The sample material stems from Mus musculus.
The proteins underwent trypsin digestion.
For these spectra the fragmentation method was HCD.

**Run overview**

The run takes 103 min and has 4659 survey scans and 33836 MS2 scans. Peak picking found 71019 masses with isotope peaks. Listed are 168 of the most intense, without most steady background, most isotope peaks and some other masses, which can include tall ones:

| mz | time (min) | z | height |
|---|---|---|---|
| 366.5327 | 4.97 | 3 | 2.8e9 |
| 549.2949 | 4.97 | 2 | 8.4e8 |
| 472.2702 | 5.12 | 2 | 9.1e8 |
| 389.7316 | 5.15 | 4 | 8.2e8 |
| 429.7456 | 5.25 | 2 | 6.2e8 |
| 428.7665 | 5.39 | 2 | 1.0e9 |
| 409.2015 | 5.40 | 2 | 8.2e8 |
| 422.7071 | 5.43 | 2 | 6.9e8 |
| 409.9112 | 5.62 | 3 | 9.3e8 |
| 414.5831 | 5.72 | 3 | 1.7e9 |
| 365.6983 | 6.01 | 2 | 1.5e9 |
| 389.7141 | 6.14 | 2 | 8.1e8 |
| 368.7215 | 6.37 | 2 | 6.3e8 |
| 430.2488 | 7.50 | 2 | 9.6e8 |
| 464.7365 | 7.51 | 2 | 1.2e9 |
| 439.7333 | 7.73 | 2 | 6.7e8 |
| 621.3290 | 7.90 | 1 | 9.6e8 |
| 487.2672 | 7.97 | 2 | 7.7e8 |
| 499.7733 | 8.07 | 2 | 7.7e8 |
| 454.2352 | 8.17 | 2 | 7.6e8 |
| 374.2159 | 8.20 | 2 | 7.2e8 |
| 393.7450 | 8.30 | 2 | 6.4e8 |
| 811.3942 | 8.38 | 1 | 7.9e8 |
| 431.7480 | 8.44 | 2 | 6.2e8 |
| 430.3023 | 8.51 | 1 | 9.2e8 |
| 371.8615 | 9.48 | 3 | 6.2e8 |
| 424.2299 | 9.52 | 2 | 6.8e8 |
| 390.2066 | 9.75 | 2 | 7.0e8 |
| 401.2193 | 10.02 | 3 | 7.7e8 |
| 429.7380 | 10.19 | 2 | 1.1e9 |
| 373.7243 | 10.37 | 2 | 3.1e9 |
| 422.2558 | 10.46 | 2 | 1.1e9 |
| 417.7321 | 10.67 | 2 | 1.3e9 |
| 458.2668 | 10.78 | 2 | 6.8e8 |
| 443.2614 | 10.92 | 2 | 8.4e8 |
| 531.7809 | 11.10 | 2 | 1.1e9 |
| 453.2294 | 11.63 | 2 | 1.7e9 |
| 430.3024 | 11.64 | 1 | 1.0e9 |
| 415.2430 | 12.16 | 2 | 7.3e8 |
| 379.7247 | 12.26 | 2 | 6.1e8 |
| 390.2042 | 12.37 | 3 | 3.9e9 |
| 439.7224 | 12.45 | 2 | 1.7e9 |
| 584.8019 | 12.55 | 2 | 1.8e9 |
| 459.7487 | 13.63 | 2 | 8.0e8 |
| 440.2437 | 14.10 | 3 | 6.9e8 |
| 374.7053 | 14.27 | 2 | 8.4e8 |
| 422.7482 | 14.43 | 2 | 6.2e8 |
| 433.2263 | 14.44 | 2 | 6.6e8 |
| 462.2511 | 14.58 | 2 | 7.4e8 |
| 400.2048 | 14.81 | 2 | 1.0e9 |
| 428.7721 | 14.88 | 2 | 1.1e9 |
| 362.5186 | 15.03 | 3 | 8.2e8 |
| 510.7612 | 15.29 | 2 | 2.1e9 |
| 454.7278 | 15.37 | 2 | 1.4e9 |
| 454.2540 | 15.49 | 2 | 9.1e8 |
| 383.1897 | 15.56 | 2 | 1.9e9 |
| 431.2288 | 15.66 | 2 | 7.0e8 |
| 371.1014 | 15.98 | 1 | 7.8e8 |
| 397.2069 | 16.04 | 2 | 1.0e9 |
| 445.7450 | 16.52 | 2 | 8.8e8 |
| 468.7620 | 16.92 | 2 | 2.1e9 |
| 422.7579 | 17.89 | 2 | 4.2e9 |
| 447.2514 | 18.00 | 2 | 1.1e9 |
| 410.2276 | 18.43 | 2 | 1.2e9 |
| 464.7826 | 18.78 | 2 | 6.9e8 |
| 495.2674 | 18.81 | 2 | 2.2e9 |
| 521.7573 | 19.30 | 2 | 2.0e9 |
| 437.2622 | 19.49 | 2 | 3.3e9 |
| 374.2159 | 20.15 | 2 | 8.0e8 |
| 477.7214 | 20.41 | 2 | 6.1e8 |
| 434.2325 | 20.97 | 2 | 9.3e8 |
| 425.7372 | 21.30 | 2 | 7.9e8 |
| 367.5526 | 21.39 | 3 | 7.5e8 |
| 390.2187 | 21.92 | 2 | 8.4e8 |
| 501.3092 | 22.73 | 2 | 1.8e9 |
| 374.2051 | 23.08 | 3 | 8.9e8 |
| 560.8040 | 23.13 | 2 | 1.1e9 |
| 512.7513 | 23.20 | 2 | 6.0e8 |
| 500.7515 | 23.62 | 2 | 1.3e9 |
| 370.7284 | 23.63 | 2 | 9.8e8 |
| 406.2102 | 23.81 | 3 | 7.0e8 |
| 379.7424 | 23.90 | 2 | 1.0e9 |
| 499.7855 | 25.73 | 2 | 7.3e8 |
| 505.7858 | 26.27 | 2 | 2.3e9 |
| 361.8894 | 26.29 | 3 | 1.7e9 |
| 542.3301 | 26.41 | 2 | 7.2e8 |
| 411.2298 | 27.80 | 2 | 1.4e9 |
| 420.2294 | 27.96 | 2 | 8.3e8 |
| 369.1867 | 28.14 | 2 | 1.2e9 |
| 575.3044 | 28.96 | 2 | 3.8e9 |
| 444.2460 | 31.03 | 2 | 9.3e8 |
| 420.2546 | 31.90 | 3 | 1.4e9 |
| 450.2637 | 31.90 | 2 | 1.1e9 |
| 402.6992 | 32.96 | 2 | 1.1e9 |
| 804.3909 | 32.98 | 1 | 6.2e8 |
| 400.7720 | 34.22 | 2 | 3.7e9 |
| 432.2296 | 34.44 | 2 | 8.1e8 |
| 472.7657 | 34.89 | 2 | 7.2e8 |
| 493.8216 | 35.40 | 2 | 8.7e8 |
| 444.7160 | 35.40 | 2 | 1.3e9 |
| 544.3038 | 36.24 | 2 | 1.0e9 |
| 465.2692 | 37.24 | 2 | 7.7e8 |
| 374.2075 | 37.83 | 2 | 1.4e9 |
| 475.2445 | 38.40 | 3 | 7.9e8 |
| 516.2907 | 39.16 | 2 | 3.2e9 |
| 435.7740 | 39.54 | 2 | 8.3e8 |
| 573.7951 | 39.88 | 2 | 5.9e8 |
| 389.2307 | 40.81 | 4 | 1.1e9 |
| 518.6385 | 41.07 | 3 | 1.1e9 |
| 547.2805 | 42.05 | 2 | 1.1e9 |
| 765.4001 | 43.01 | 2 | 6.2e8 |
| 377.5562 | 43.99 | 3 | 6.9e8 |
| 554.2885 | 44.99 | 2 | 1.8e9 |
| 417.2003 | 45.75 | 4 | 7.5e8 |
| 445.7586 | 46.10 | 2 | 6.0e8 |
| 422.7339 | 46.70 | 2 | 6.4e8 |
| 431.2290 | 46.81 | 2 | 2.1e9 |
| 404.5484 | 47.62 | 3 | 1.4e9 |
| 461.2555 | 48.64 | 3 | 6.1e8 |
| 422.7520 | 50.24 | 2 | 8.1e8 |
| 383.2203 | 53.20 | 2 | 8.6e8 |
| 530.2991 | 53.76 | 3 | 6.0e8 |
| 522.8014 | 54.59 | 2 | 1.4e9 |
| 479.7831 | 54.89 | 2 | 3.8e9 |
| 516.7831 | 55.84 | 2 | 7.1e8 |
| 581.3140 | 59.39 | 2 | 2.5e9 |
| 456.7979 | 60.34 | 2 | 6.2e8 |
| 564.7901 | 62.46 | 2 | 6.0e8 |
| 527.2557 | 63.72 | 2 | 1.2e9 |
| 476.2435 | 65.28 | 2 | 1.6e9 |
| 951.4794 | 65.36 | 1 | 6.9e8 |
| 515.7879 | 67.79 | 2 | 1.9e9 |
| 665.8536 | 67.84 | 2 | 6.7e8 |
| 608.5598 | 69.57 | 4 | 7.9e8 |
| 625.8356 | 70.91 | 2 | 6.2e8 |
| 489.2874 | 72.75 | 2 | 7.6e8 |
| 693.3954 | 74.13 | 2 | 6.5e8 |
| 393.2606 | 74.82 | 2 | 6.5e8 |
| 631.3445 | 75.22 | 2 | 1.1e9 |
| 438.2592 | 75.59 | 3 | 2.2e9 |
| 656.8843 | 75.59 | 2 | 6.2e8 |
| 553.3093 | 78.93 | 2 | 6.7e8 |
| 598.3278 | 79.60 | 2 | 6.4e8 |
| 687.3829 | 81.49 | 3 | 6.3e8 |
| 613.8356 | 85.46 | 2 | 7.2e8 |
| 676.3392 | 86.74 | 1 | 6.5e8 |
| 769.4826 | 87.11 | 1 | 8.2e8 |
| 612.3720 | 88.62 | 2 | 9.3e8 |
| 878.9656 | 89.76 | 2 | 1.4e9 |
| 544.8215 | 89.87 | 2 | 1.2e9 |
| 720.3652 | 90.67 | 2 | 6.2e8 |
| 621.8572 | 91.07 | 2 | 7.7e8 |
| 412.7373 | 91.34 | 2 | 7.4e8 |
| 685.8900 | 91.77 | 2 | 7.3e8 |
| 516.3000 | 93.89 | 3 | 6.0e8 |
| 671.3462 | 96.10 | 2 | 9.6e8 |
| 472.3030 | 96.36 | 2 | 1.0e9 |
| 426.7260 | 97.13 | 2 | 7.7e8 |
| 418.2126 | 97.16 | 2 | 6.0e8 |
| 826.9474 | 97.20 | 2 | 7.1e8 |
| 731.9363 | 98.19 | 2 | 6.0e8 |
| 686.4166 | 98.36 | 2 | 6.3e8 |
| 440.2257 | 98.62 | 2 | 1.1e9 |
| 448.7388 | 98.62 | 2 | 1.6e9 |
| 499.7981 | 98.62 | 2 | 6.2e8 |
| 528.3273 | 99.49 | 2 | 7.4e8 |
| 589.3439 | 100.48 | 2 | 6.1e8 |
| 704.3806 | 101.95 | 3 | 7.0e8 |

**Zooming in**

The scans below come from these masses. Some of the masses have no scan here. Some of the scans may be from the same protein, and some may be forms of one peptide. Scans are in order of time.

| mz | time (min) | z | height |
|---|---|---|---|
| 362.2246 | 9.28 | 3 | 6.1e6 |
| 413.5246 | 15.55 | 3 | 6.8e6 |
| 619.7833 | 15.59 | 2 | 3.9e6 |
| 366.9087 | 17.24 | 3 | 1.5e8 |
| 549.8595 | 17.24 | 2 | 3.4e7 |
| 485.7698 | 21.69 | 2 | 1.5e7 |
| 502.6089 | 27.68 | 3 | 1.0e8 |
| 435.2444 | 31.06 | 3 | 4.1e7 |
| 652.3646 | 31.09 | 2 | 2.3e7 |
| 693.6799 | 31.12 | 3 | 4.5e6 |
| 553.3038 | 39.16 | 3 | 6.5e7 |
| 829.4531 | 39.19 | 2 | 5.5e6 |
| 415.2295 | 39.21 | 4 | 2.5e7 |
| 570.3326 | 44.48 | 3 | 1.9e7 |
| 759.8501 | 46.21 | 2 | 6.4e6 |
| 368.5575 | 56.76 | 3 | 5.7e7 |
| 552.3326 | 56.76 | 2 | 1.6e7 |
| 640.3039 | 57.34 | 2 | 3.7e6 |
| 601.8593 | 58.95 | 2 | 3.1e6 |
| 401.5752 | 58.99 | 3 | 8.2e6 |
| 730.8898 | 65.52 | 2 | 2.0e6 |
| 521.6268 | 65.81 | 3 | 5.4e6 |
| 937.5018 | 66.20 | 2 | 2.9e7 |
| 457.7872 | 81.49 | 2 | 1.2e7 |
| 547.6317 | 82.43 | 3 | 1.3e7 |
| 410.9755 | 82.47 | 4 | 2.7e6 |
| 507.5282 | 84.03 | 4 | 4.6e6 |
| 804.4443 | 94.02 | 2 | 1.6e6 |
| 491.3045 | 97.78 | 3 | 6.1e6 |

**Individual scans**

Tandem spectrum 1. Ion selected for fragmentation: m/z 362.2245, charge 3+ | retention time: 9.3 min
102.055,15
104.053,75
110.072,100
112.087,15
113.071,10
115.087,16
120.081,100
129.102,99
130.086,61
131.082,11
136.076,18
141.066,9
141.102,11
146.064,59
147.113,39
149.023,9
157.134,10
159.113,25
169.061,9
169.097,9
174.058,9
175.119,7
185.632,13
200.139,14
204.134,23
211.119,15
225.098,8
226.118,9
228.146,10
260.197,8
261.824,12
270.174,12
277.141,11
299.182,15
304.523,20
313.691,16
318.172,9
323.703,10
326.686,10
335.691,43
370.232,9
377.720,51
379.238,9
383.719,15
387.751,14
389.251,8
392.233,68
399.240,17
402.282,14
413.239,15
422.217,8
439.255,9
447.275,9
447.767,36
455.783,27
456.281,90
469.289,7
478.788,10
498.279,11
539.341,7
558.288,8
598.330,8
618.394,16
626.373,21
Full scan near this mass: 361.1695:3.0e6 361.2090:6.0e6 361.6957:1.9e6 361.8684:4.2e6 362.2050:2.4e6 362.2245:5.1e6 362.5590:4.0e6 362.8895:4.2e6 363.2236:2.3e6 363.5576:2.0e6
Call: ARAVAERALK
Estimated probability: 95%
Fragment ions: 102.055: immonium E; 112.087: immonium R-NH3; 129.102: y1-H2O; 130.086: y1-NH3; 147.113: y1; 211.119: b2-NH3; 228.146: b2; 260.197: y2; 299.182: b3; 377.720: b7++; 413.239: b8++; 469.289: b5; 598.330: b6

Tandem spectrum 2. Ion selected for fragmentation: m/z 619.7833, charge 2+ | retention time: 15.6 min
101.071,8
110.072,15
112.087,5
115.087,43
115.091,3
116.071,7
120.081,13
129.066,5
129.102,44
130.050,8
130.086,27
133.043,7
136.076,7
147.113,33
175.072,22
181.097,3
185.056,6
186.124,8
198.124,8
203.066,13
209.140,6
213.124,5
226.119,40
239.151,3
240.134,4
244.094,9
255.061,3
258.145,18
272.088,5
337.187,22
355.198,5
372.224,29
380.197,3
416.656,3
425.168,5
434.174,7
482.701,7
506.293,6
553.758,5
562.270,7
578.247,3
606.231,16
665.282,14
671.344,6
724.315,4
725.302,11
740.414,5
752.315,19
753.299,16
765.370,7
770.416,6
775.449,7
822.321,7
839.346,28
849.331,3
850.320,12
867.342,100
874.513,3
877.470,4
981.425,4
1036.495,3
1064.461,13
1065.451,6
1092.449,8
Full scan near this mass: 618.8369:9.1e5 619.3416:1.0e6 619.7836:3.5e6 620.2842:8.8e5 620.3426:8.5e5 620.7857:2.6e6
Call: DSSC[Carbamidomethyl]RFNPQK
Estimated probability: 99%
Fragment ions: 101.071: immonium Q; 112.087: immonium R-NH3; 120.081: immonium F; 129.102: y1-H2O; 130.086: y1-NH3; 133.043: immonium C(cam); 147.113: y1; 175.072: a2; 185.056: b2-H2O; 198.124: internal PQ-CO; 203.066: b2; 226.119: internal PQ; 258.145: y2-NH3; 272.088: b3-H2O; 355.198: y3-NH3; 372.224: y3; 425.168: b7-H2O++; 434.174: b7++; 482.701: b8++; 553.758: y9-NH3++; 562.270: y9++; 578.247: internal C[Carbamidomethyl]RFN; 606.231: b5; 725.302: a6; 753.299: b6; 839.346: a7; 849.331: b7-H2O; 850.320: b7-NH3; 867.342: b7; 1036.495: y8; 1064.461: a9; 1092.449: b9

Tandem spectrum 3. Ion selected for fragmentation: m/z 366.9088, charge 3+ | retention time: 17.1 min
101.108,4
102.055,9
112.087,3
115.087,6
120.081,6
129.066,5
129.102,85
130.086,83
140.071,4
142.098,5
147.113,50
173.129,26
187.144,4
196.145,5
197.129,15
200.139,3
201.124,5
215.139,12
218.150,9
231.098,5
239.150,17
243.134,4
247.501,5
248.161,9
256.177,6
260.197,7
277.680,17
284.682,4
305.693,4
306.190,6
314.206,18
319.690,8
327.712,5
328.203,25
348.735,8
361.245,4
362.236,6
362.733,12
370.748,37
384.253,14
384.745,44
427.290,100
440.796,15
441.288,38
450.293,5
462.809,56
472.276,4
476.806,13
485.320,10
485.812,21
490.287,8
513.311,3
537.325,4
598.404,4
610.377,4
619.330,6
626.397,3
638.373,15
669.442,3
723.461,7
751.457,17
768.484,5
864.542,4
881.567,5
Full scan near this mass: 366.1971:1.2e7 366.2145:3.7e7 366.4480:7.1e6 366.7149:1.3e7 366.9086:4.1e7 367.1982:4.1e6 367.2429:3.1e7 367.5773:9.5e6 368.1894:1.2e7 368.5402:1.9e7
Call: VRAARTLLAK
Estimated probability: 99%
Fragment ions: 101.108: immonium K; 112.087: immonium R-NH3; 120.081: b2-NH3++; 129.102: y1-H2O; 130.086: y1-NH3; 147.113: y1; 187.144: internal TL-CO; 197.129: internal TL-H2O; 200.139: y2-H2O; 201.124: y2-NH3; 215.139: internal TL; 218.150: y2; 239.150: b2-NH3; 256.177: b2; 277.680: b5++; 314.206: y3-NH3; 319.690: b6-NH3++; 328.203: b6++; 384.745: b7++; 427.290: y4-NH3; 441.288: b8++; 476.806: b9++; 537.325: b5-NH3; 638.373: b6-NH3; 751.457: b7-NH3; 768.484: b7; 864.542: b8-NH3; 881.567: b8

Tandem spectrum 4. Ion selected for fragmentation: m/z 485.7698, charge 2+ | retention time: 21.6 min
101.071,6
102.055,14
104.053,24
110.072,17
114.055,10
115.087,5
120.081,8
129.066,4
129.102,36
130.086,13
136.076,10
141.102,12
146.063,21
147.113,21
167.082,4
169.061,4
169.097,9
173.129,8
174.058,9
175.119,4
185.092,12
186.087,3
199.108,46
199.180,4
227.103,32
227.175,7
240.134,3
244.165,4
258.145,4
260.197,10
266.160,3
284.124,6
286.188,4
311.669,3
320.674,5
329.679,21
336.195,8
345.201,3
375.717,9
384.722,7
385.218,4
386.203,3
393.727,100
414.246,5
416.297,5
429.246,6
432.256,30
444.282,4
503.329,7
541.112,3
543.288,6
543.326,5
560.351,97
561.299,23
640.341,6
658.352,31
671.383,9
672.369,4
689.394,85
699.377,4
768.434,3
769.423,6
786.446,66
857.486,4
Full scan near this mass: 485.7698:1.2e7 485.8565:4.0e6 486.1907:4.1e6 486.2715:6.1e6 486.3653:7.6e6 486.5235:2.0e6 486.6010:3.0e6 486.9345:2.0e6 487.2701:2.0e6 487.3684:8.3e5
Call: [Acetyl]-AAPEGSLRK
Estimated probability: 99%
Fragment ions: 102.055: immonium E; 114.055: b1; 129.102: y1-H2O; 130.086: y1-NH3; 141.102: internal AP-CO; 147.113: y1; 167.082: b2-H2O; 169.097: internal AP; 185.092: b2; 199.108: internal PE-CO; 227.103: internal PE; 240.134: internal GSL-H2O; 258.145: internal GSL; 284.124: internal PEG; 286.188: y2-NH3; 336.195: y6-H2O++; 345.201: y6++; 384.722: y7-H2O++; 385.218: y7-NH3++; 393.727: y7++; 414.246: internal GSLR; 416.297: y3; 429.246: y8++; 503.329: y4; 543.326: y5-NH3; 560.351: y5; 640.341: internal PEGSLR; 671.383: y6-H2O; 672.369: y6-NH3; 689.394: y6; 768.434: y7-H2O; 769.423: y7-NH3; 786.446: y7; 857.486: y8

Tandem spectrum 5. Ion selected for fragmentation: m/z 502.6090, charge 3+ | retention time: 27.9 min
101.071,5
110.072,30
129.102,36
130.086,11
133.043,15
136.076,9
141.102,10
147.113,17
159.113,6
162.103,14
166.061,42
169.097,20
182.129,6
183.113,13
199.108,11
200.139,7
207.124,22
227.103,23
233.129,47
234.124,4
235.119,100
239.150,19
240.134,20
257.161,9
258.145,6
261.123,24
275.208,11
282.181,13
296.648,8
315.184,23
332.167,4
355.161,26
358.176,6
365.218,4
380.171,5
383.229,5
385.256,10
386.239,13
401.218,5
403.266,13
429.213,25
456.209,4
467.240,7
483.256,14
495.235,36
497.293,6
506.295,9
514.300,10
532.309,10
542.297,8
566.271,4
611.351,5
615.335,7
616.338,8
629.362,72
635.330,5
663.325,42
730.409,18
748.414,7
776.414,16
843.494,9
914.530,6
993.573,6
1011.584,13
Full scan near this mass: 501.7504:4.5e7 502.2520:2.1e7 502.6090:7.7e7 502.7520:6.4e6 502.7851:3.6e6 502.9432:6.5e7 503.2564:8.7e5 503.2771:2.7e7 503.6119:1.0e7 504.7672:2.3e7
Call: PHPYPALTPEQKK
Estimated probability: 99%
Fragment ions: 101.071: immonium Q; 110.072: immonium H; 129.102: y1-H2O; 130.086: y1-NH3; 136.076: immonium Y; 141.102: internal PA-CO; 147.113: y1; 169.097: internal PA; 199.108: internal TP; 207.124: a2; 227.103: internal PE; 233.129: internal PY-CO; 235.119: b2; 257.161: internal QK; 258.145: y4-NH3++; 261.123: internal PY; 275.208: y2; 282.181: internal PAL; 296.648: b5++; 315.184: y5++; 355.161: internal PEQ; 358.176: internal PYP; 383.229: internal PALT; 385.256: y3-H2O; 386.239: y3-NH3; 403.266: y3; 429.213: internal PYPA; 456.209: internal TPEQ; 467.240: a4; 483.256: internal PEQK; 495.235: b4; 497.293: y9-H2O++; 506.295: y9++; 514.300: y4-H2O; 532.309: y4; 542.297: internal PYPAL; 611.351: y5-H2O; 629.362: y5; 635.330: a6; 663.325: b6; 730.409: y6; 748.414: a7; 776.414: b7; 843.494: y7; 914.530: y8; 993.573: y9-H2O; 1011.584: y9

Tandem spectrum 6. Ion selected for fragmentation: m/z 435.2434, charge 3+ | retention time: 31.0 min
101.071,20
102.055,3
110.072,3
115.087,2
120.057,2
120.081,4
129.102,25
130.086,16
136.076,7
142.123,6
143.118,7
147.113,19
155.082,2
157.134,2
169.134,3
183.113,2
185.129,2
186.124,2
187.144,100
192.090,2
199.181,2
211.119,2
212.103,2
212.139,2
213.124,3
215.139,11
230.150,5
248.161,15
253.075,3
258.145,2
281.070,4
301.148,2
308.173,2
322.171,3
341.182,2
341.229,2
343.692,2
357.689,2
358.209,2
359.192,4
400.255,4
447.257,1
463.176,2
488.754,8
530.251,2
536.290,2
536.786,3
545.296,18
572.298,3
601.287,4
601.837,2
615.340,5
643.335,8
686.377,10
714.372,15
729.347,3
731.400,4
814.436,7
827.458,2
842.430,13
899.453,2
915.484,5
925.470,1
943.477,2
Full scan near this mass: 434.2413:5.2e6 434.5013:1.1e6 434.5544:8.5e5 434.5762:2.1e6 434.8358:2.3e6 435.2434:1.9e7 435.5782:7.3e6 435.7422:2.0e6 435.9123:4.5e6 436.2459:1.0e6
Call: TLLARAC[Carbamidomethyl]AAQTK
Estimated probability: 99%
Fragment ions: 101.071: immonium Q; 129.102: y1-H2O; 130.086: y1-NH3; 147.113: y1; 157.134: internal LA-CO; 185.129: internal LA; 187.144: a2; 215.139: b2; 230.150: y2-H2O; 248.161: y2; 341.229: internal LAR; 358.209: y3-H2O; 359.192: y3-NH3; 447.257: y4; 488.754: y9++; 536.290: y10-H2O++; 536.786: y10-NH3++; 545.296: y10++; 601.837: y11++

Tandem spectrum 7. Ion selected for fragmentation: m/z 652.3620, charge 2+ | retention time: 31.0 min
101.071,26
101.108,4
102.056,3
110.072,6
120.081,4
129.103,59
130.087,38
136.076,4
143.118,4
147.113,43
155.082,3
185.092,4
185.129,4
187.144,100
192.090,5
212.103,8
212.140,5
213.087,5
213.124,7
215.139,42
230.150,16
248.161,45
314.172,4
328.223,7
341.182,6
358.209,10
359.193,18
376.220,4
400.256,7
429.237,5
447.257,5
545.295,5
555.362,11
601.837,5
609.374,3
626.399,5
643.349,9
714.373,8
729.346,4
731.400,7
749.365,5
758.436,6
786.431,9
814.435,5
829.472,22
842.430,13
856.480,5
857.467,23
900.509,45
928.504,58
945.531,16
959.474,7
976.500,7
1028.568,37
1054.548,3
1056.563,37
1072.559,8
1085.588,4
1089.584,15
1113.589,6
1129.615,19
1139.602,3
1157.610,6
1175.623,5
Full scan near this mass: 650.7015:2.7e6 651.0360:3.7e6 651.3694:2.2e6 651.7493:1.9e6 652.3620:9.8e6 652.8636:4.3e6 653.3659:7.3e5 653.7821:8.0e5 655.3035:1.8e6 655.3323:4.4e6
The same neutral mass as scan 6, in a different charge state and at about the same time. Shared peaks include that scan's b2, y1, y2, y4, y10++ and y11++.
Call: TLLARAC[Carbamidomethyl]AAQTK
Estimated probability: 99%
Fragment ions: 101.071: immonium Q; 101.108: immonium K; 129.103: y1-H2O; 130.087: y1-NH3; 147.113: y1; 185.129: internal LA; 187.144: a2; 215.139: b2; 230.150: y2-H2O; 248.161: y2; 328.223: b3; 358.209: y3-H2O; 359.193: y3-NH3; 376.220: y3; 429.237: b8++; 447.257: y4; 545.295: y10++; 555.362: b5; 601.837: y11++; 609.374: b6-NH3; 626.399: b6; 749.365: y7; 758.436: a7; 786.431: b7; 829.472: a8; 857.467: b8; 900.509: a9; 928.504: b9; 959.474: y9-NH3; 976.500: y9; 1028.568: a10; 1056.563: b10; 1072.559: y10-NH3; 1089.584: y10; 1129.615: a11; 1139.602: b11-H2O; 1157.610: b11

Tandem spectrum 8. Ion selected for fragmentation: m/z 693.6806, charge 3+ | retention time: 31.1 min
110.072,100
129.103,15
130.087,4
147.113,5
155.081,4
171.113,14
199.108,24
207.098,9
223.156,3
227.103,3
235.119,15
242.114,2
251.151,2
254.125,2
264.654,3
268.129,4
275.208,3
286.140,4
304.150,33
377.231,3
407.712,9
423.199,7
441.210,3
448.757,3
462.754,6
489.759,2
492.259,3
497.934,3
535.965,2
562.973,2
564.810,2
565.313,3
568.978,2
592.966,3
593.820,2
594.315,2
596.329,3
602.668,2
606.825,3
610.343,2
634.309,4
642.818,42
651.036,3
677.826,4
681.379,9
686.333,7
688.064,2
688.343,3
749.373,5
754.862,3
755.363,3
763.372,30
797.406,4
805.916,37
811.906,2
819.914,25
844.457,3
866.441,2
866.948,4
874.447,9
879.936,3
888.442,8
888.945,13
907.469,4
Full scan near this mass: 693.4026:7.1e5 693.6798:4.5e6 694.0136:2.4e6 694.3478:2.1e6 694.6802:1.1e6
Call: NRTRVAPEASSDSPGLHPTS
Estimated probability: 90%
Fragment ions: 110.072: immonium H; 155.081: internal PG; 171.113: internal VA; 199.108: internal PT; 207.098: y2; 223.156: internal LH-CO; 227.103: internal PE; 235.119: internal HP; 242.114: internal SPG; 251.151: internal LH; 254.125: b2-NH3; 264.654: b4++; 286.140: y3-H2O; 304.150: y3; 423.199: y4-H2O; 441.210: y4; 462.754: b8++; 489.759: b9-NH3++; 610.343: b5-NH3; 634.309: b12-NH3++; 642.818: b12++; 677.826: b13-NH3++; 681.379: b6-NH3; 686.333: b13++; 754.862: b15-NH3++; 755.363: b15-NH3++ iso1; 763.372: b15++; 819.914: b16++; 879.936: b17-NH3++; 888.442: b17++; 888.945: b17++ iso1; 907.469: b8-NH3

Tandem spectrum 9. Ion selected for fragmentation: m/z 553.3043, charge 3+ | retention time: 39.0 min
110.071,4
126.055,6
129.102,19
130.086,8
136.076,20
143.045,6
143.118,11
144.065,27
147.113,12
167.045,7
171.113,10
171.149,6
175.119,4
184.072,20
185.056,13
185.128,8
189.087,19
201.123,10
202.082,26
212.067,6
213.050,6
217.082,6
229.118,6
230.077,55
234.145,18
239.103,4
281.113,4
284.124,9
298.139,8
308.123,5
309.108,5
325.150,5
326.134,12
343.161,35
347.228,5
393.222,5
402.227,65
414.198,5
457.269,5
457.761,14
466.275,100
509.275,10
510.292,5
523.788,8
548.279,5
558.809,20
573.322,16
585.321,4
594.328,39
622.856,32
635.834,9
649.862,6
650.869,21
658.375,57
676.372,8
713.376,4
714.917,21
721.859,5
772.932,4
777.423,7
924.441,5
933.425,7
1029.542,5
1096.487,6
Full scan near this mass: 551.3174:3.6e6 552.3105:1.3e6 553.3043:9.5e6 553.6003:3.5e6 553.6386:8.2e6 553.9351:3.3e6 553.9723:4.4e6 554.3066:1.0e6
Call: NDLAVVDVRTGTNRK
Estimated probability: 99%
Fragment ions: 129.102: y1-H2O; 130.086: y1-NH3; 143.118: internal AV-CO; 147.113: y1; 171.113: internal AV; 185.128: internal LA; 201.123: internal DL-CO; 202.082: a2; 212.067: b2-H2O; 213.050: b2-NH3; 229.118: internal DL; 230.077: b2; 325.150: b3-H2O; 326.134: b3-NH3; 343.161: b3; 414.198: b4; 457.269: y8-H2O++; 457.761: y8-NH3++; 466.275: y8++; 523.788: y9++; 573.322: y10++; 594.328: b6-H2O; 622.856: y11++; 649.862: y12-NH3++; 658.375: y12++; 676.372: y6; 714.917: y13++; 1029.542: y9-NH3

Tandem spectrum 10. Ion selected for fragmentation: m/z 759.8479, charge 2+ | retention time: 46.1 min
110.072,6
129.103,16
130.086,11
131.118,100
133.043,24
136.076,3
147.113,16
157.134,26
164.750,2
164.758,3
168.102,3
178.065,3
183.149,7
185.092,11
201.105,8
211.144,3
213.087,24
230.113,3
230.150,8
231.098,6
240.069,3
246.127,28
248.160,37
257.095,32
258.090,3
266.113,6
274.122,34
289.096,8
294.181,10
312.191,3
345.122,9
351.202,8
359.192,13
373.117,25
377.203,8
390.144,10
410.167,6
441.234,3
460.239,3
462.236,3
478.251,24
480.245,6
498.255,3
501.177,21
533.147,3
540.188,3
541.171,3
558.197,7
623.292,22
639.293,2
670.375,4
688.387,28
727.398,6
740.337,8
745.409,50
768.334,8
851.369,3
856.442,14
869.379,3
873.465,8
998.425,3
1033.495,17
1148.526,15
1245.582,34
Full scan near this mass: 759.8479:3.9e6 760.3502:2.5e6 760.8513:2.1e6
Call: IC[Carbamidomethyl]PDC[Carbamidomethyl]QGPLTETK
Estimated probability: 99%
Fragment ions: 129.103: y1-H2O; 130.086: y1-NH3; 133.043: immonium C(cam); 147.113: y1; 183.149: internal PL-CO; 185.092: internal PD-CO; 211.144: internal PL; 213.087: internal PD; 230.150: y2-H2O; 231.098: internal TE; 246.127: a2; 248.160: y2; 258.090: internal C[Carbamidomethyl]P; 274.122: b2; 289.096: internal C[Carbamidomethyl]Q; 294.181: internal PLT-H2O; 312.191: internal PLT; 359.192: y3-H2O; 373.117: internal C[Carbamidomethyl]PD; 377.203: y3; 441.234: internal PLTE; 460.239: y4-H2O; 478.251: y4; 501.177: internal PDC[Carbamidomethyl]Q; 533.147: internal C[Carbamidomethyl]PDC[Carbamidomethyl]; 558.197: internal PDC[Carbamidomethyl]QG; 623.292: y11++; 670.375: y6-H2O; 688.387: y6; 727.398: y7-H2O; 745.409: y7; 856.442: y8-NH3; 873.465: y8; 1033.495: y9; 1148.526: y10; 1245.582: y11

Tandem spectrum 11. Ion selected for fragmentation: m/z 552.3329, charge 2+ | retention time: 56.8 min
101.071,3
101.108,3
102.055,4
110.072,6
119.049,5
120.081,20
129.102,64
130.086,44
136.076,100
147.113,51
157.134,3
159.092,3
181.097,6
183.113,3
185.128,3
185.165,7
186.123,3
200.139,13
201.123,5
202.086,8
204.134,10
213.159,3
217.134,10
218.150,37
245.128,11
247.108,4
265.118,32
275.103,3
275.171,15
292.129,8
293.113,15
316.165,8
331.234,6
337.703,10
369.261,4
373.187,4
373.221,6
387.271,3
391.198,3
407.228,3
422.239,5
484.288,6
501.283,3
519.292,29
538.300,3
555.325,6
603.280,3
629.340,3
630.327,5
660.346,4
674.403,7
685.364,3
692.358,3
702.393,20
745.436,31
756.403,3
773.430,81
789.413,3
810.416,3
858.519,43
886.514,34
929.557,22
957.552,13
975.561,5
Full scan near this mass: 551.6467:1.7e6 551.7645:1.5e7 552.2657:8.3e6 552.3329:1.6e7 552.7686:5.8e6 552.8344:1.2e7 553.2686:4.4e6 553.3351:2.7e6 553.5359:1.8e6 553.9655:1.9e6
Call: LVRDAFALAK
Estimated probability: 99%
Fragment ions: 101.108: immonium K; 120.081: immonium F; 129.102: y1-H2O; 130.086: y1-NH3; 147.113: y1; 157.134: internal AL-CO; 185.128: internal AL; 185.165: a2; 200.139: y2-H2O; 201.123: y2-NH3; 213.159: b2; 218.150: y2; 275.171: y5++; 331.234: y3; 369.261: b3; 484.288: b4; 538.300: b5-NH3; 555.325: b5; 685.364: b6-NH3; 702.393: b6; 745.436: a7; 756.403: b7-NH3; 773.430: b7; 858.519: a8; 886.514: b8; 929.557: a9; 957.552: b9

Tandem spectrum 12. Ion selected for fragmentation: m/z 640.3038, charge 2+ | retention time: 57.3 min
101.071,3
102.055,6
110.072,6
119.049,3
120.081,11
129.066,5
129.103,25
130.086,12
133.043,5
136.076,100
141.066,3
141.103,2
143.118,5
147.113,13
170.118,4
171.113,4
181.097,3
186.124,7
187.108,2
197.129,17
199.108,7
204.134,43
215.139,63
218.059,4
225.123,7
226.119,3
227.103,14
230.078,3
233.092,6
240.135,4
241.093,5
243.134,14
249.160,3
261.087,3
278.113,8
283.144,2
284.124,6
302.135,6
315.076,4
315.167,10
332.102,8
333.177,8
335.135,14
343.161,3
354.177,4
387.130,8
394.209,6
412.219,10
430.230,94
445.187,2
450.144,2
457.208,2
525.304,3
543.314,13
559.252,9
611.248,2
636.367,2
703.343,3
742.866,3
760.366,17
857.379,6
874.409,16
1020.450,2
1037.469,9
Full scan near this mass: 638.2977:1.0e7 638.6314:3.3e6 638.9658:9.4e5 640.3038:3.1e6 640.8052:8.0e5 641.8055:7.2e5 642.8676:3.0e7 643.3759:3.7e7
Call: ELYNGC[Carbamidomethyl]LPEGK
Estimated probability: 99%
Fragment ions: 102.055: a1; 129.103: y1-H2O; 130.086: y1-NH3; 133.043: immonium C(cam); 136.076: immonium Y; 147.113: y1; 186.124: y2-H2O; 187.108: y2-NH3; 199.108: internal PE-CO; 204.134: y2; 215.139: a2; 218.059: internal GC[Carbamidomethyl]; 225.123: b2-H2O; 227.103: internal PE; 243.134: b2; 278.113: internal YN; 284.124: internal PEG; 315.167: y3-H2O; 332.102: internal NGC[Carbamidomethyl]; 333.177: y3; 335.135: internal YNG; 412.219: y4-H2O; 430.230: y4; 445.187: internal NGC[Carbamidomethyl]L; 525.304: y5-H2O; 543.314: y5; 559.252: b5-H2O; 703.343: y6; 760.366: y7; 857.379: y8-NH3; 874.409: y8; 1020.450: y9-NH3; 1037.469: y9

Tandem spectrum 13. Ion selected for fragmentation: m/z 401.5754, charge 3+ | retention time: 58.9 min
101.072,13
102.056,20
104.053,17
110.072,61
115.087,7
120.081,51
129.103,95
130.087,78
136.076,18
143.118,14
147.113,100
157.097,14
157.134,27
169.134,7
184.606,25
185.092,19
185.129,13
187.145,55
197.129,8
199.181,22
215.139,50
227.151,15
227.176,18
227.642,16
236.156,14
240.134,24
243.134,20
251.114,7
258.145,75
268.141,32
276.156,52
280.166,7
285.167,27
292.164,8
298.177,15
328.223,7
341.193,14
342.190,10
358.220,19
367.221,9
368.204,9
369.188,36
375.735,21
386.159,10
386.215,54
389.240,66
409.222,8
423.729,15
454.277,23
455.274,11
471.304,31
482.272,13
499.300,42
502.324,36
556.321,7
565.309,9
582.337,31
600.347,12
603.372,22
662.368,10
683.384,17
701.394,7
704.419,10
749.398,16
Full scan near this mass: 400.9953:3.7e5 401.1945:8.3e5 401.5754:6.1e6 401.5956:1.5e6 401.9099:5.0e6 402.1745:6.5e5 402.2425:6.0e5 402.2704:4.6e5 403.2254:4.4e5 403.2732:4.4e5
Call: QRTLTTLLEK
Estimated probability: 99%
Fragment ions: 101.072: a1; 102.056: immonium E; 129.103: y1-H2O; 130.087: y1-NH3; 147.113: y1; 184.606: b3-H2O++; 187.145: internal TL-CO; 197.129: internal TL-H2O; 199.181: internal LL-CO; 215.139: internal TL; 227.176: internal LL; 243.134: internal LE; 258.145: y2-H2O; 268.141: b2-NH3; 276.156: y2; 285.167: b2; 292.164: b5-NH3++; 328.223: internal TLL; 358.220: a3; 368.204: b3-H2O; 369.188: b3-NH3; 386.215: b3; 389.240: y3; 471.304: a4; 482.272: b4-NH3; 499.300: b4; 502.324: y4; 582.337: b5-H2O; 600.347: b5; 603.372: y5; 683.384: b6-H2O; 701.394: b6; 704.419: y6

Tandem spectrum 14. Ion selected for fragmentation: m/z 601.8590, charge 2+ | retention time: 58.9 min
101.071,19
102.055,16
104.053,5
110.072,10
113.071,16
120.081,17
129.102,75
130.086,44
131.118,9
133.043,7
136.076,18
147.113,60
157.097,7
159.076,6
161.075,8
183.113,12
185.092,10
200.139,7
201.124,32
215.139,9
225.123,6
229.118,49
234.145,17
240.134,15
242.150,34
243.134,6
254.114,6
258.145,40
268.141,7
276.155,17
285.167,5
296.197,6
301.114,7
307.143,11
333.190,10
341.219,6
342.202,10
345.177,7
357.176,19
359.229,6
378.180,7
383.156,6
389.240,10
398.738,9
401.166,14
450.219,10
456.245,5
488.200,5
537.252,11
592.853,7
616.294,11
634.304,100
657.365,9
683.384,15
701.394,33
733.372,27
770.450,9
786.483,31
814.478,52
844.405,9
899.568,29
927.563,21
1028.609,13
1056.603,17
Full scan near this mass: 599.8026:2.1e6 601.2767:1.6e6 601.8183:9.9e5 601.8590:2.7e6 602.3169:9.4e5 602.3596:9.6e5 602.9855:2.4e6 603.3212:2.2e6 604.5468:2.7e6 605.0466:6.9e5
Same neutral mass as scan 13, in a different charge state and at about the same time. Shared peaks include that scan's b2, b6, y1, y2 and y3.
Call: QRTLTTLLEK
Estimated probability: 99%
Fragment ions: 101.071: a1; 102.055: immonium E; 129.102: y1-H2O; 130.086: y1-NH3; 147.113: y1; 258.145: y2-H2O; 268.141: b2-NH3; 276.155: y2; 285.167: b2; 389.240: y3; 398.738: b7-H2O++; 592.853: parent-H2O++; 683.384: b6-H2O; 701.394: b6; 786.483: a7; 814.478: b7; 899.568: a8; 927.563: b8; 1028.609: a9; 1056.603: b9

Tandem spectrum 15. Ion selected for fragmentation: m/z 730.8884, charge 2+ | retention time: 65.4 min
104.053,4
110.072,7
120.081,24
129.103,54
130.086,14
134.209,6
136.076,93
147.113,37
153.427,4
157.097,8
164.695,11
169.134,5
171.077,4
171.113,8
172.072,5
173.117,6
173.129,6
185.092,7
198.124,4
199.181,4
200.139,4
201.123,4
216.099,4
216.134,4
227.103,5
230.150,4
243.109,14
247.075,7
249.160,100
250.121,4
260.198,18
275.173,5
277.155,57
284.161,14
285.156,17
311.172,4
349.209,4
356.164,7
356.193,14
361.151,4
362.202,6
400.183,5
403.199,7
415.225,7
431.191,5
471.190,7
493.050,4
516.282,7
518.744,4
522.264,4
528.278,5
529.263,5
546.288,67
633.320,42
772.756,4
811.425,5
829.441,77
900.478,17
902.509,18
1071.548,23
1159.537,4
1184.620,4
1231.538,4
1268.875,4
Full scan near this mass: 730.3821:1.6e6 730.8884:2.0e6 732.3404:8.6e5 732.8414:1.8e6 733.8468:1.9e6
Call: YLLGNAPVSPSSQK
Estimated probability: 99%
Fragment ions: 129.103: y1-H2O; 130.086: y1-NH3; 136.076: immonium Y; 147.113: y1; 157.097: internal SP-CO; 171.113: internal LG; 172.072: internal GN; 185.092: internal SP; 216.099: internal SQ; 243.109: internal GNA; 249.160: a2; 275.173: y2; 277.155: b2; 284.161: internal PVS; 285.156: internal LGN; 356.193: internal LGNA; 362.202: y3; 400.183: internal PSSQ; 415.225: y8++; 528.278: y5-H2O; 529.263: y5-NH3; 546.288: y5; 633.320: y6; 829.441: y8; 900.478: y9; 1071.548: y11; 1184.620: y12

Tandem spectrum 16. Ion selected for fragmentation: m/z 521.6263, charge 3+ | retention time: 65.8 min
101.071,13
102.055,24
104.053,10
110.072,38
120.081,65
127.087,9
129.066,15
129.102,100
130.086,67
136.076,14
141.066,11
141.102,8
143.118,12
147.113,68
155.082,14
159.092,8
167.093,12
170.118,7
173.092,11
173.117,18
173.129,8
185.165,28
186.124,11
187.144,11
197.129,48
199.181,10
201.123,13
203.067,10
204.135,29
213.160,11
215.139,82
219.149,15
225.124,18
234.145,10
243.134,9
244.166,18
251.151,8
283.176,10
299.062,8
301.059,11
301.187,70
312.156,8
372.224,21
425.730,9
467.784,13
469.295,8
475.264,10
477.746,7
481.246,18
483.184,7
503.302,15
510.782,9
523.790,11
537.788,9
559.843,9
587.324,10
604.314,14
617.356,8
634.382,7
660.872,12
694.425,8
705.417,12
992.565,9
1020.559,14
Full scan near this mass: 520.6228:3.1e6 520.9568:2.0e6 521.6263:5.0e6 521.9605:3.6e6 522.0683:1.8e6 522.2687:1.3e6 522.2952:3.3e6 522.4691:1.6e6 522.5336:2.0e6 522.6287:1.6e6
Call: ELSDIAH[Carbamidomethyl]RIVAPGK
Estimated probability: 70%
Fragment ions: 102.055: a1; 110.072: immonium H; 127.087: internal PG-CO; 129.102: y1-H2O; 130.086: y1-NH3; 147.113: y1; 155.082: internal PG; 173.129: internal LS-CO; 185.165: internal IV-CO; 186.124: y2-H2O; 201.123: internal LS; 203.067: internal SD; 204.135: y2; 213.160: internal IV; 215.139: a2; 225.124: b2-H2O; 243.134: b2; 283.176: y3-H2O; 301.187: y3; 312.156: b3-H2O; 372.224: y4; 467.784: y8++; 481.246: b8-H2O++; 503.302: y9++; 537.788: b9-H2O++; 559.843: y10++; 587.324: b10-H2O++; 617.356: y11++; 660.872: y12++

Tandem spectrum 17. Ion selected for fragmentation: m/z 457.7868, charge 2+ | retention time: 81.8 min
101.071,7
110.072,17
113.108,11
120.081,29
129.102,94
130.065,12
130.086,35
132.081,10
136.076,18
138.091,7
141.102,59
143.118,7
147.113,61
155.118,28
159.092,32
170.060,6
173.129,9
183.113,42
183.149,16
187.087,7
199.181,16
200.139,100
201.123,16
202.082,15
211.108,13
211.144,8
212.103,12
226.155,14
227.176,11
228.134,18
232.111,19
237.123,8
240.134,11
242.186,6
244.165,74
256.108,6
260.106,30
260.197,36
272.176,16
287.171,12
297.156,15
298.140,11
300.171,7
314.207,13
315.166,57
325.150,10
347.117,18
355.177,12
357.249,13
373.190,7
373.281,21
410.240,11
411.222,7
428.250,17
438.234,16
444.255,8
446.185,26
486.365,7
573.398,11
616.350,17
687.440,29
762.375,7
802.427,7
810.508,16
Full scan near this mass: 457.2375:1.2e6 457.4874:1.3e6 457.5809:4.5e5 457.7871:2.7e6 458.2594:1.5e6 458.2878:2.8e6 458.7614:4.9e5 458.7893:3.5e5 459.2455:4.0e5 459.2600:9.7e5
Call: NLNSLLLK
Estimated probability: 99%
Fragment ions: 129.102: y1-H2O; 130.086: y1-NH3; 147.113: y1; 200.139: a2; 211.108: b2-NH3; 228.134: b2; 242.186: y2-H2O; 260.197: y2; 297.156: internal LNS-H2O; 314.207: internal SLL; 315.166: internal LNS; 325.150: b3-NH3; 373.281: y3; 428.250: internal LNSL; 486.365: y4; 573.398: y5; 687.440: y6

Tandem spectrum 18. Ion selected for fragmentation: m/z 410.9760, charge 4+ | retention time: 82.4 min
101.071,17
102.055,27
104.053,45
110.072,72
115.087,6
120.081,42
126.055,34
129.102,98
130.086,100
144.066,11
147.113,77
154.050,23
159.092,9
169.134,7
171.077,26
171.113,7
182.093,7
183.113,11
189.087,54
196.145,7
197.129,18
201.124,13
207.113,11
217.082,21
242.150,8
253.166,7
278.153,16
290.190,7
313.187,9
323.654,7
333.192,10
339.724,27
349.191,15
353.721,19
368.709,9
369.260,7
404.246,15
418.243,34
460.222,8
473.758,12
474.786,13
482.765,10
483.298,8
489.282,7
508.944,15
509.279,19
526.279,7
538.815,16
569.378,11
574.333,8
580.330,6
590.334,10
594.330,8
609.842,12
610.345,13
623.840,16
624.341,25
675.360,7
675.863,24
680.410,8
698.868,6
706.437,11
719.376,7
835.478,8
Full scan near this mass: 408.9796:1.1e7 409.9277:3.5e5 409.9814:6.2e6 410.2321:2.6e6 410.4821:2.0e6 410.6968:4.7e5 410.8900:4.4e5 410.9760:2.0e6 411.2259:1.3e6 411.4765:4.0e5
Call: SEVLRVTHELQAMK
Estimated probability: 90%
Fragment ions: 101.071: immonium Q; 102.055: immonium E; 104.053: immonium M; 110.072: immonium H; 129.102: y1-H2O; 130.086: y1-NH3; 147.113: y1; 189.087: a2; 217.082: b2; 278.153: y2; 313.187: internal LQA; 349.191: y3; 369.260: internal VLR; 460.222: y4-NH3; 526.279: b9++; 590.334: y5; 719.376: y6

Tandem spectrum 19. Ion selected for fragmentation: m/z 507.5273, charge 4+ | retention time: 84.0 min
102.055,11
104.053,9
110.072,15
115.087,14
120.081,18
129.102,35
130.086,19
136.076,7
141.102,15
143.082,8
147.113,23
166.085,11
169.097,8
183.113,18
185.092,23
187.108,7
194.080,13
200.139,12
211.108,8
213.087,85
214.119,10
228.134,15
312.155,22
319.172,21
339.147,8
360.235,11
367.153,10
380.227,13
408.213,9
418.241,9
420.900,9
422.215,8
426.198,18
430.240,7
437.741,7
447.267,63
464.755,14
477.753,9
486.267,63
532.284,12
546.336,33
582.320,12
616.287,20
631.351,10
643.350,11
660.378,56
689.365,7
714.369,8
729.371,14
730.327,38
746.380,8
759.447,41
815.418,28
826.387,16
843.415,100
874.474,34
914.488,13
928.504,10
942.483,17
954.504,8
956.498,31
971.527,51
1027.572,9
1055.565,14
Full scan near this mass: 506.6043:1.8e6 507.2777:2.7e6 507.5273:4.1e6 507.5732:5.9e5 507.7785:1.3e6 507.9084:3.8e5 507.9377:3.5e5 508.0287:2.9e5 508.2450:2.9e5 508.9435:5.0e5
Call: LNLRGC[Carbamidomethyl]EIVPDVNVSGRK as its M+1 isotope
Estimated probability: 99%
Fragment ions: 102.055: immonium E; 129.102: y1-H2O; 130.086: y1-NH3; 147.113: y1; 169.097: internal VS-H2O; 185.092: internal PD-CO; 187.108: internal VS; 200.139: a2; 211.108: b2-NH3; 213.087: internal PD; 214.119: internal VN; 228.134: b2; 312.155: internal VPD; 360.235: y3; 380.227: y7++; 422.215: b7++; 426.198: internal PDVN; 430.240: y4-NH3; 437.741: y8++; 447.267: y4; 477.753: y9-NH3++; 486.267: y9++; 546.336: y5; 643.350: y6-NH3; 660.378: y6; 714.369: b6; 759.447: y7; 815.418: a7; 826.387: b7-NH3; 843.415: b7; 874.474: y8; 928.504: a8; 954.504: y9-NH3; 956.498: b8; 971.527: y9; 1027.572: a9; 1055.565: b9

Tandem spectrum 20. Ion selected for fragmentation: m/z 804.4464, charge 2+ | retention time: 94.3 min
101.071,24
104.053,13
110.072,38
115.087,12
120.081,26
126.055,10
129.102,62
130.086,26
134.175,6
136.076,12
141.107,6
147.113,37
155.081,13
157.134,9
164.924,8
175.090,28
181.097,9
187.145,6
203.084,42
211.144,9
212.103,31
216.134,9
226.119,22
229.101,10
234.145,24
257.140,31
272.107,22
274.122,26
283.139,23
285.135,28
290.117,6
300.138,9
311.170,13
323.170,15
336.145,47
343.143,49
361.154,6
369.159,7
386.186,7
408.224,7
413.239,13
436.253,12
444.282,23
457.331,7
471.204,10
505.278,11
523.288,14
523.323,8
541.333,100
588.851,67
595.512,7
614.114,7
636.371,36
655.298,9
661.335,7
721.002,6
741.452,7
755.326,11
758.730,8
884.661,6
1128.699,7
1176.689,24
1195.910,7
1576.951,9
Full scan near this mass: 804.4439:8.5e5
Call: MAASAPPQISLPPLSK
Estimated probability: 99%
Fragment ions: 101.071: immonium Q; 104.053: immonium M; 129.102: y1-H2O; 130.086: y1-NH3; 147.113: y1; 175.090: a2; 203.084: b2; 211.144: internal LP; 216.134: y2-H2O; 226.119: internal PQ; 234.145: y2; 274.122: b3; 323.170: internal PPQ; 343.143: b4-H2O; 361.154: b4; 436.253: internal PPQI; 444.282: y4; 523.288: internal PPQIS; 523.323: y5-H2O; 541.333: y5; 588.851: y11++; 636.371: internal PPQISL; 741.452: y7; 1176.689: y11

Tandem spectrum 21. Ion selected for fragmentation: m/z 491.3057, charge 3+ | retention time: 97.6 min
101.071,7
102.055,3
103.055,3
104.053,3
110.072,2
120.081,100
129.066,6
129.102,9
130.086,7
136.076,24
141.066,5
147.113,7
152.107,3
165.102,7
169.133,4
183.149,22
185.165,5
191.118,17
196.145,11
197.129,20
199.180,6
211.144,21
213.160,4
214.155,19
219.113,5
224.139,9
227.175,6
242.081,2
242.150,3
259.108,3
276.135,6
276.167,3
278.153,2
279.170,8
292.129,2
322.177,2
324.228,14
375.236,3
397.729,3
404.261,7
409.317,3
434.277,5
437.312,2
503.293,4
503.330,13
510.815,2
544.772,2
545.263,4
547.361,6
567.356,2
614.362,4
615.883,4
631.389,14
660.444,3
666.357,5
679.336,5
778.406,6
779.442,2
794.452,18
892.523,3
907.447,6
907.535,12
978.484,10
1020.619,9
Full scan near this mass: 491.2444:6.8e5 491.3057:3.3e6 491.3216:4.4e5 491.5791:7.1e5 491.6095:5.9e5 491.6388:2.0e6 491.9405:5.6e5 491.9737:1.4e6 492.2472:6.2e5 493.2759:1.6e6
Call: QLPLLLYQVTRK
Estimated probability: 99%
Fragment ions: 101.071: a1; 129.102: y1-H2O; 130.086: y1-NH3; 136.076: immonium Y; 147.113: y1; 214.155: a2; 224.139: b2-H2O; 242.150: b2; 322.177: b3-NH3; 324.228: internal LPL; 397.729: y6++; 404.261: y3; 434.277: b4-H2O; 437.312: internal LPLL; 503.330: y4; 510.815: y8++; 547.361: b5-H2O; 567.356: y9++; 614.362: y5-NH3; 615.883: y10++; 631.389: y5; 660.444: b6-H2O; 794.452: y6; 907.535: y7; 1020.619: y8
Likely co-fragmented peptide: FAFQAEVNRMMK, charge 3, m/z 491.24; its peaks: 219.113: b2; 278.153: y2; 679.336: y5; 778.406: y6; 907.447: y7; 978.484: y8

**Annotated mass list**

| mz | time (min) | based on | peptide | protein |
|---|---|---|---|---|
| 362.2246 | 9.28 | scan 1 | ARAVAERALK | Pdcd11 |
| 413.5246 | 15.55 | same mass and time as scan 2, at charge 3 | DSSC[Carbamidomethyl]RFNPQK | Ctsh |
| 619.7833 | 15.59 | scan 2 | DSSC[Carbamidomethyl]RFNPQK | Ctsh |
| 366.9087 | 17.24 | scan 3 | VRAARTLLAK | Ncl |
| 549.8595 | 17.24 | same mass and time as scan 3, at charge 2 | VRAARTLLAK | Ncl |
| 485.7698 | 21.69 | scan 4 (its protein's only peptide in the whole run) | [Acetyl]-AAPEGSLRK | Lmf1 (rests on one peptide) |
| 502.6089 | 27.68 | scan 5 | PHPYPALTPEQKK | Aldoa |
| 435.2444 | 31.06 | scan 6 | TLLARAC[Carbamidomethyl]AAQTK | Psmc3 |
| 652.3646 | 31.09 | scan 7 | TLLARAC[Carbamidomethyl]AAQTK | Psmc3 |
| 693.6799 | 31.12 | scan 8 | NRTRVAPEASSDSPGLHPTS | Trmu |
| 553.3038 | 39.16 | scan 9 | NDLAVVDVRTGTNRK | Ncl |
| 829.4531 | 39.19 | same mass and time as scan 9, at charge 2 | NDLAVVDVRTGTNRK | Ncl |
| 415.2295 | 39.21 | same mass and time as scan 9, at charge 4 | NDLAVVDVRTGTNRK | Ncl |
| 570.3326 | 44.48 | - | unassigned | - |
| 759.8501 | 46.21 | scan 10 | IC[Carbamidomethyl]PDC[Carbamidomethyl]QGPLTETK | Pars2 |
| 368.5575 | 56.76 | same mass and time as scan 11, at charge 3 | LVRDAFALAK | Psmc3 |
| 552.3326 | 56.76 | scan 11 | LVRDAFALAK | Psmc3 |
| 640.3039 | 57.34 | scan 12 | ELYNGC[Carbamidomethyl]LPEGK | Pdcd11 |
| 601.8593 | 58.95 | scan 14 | QRTLTTLLEK | Exoc8 |
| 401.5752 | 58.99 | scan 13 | QRTLTTLLEK | Exoc8 |
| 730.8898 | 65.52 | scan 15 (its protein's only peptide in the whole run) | YLLGNAPVSPSSQK | Terf2ip (rests on one peptide) |
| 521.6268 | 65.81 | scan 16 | ELSDIAH[Carbamidomethyl]RIVAPGK (uncertain) | Aldoa, if the peptide is right |
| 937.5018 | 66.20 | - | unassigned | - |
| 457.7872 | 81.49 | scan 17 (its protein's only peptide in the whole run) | NLNSLLLK | Tcaf2 (rests on one peptide) |
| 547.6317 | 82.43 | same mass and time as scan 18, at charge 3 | SEVLRVTHELQAMK | Psmc3 |
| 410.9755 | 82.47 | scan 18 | SEVLRVTHELQAMK | Psmc3 |
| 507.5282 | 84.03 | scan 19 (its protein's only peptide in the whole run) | LNLRGC[Carbamidomethyl]EIVPDVNVSGRK as its M+1 isotope | Fermt1 (rests on one peptide) |
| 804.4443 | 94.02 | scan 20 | MAASAPPQISLPPLSK | Rreb1 |
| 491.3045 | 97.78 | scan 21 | QLPLLLYQVTRK | Pars2 |

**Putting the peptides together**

- Scans 1 and 12: 2 peptides of Protein RRP5 homolog (Pdcd11, Q6NS46). These scans cover residues 1376-1386 and 1629-1638 of its 1862 residues.
- Scans 3 and 9: 2 peptides of Nucleolin (Ncl, P09405). These scans cover residues 336-350 and 391-400 of its 707 residues.
- Scans 6, 7, 11 and 18: 3 peptides of 26S proteasome regulatory subunit 6A (Psmc3, O88685). These scans cover residues 60-73, 237-248 and 270-279 of its 442 residues.
- Scans 10 and 21: 2 peptides of Probable proline--tRNA ligase, mitochondrial (Pars2, Q8CFI5). These scans cover residues 176-187 and 291-303 of its 475 residues.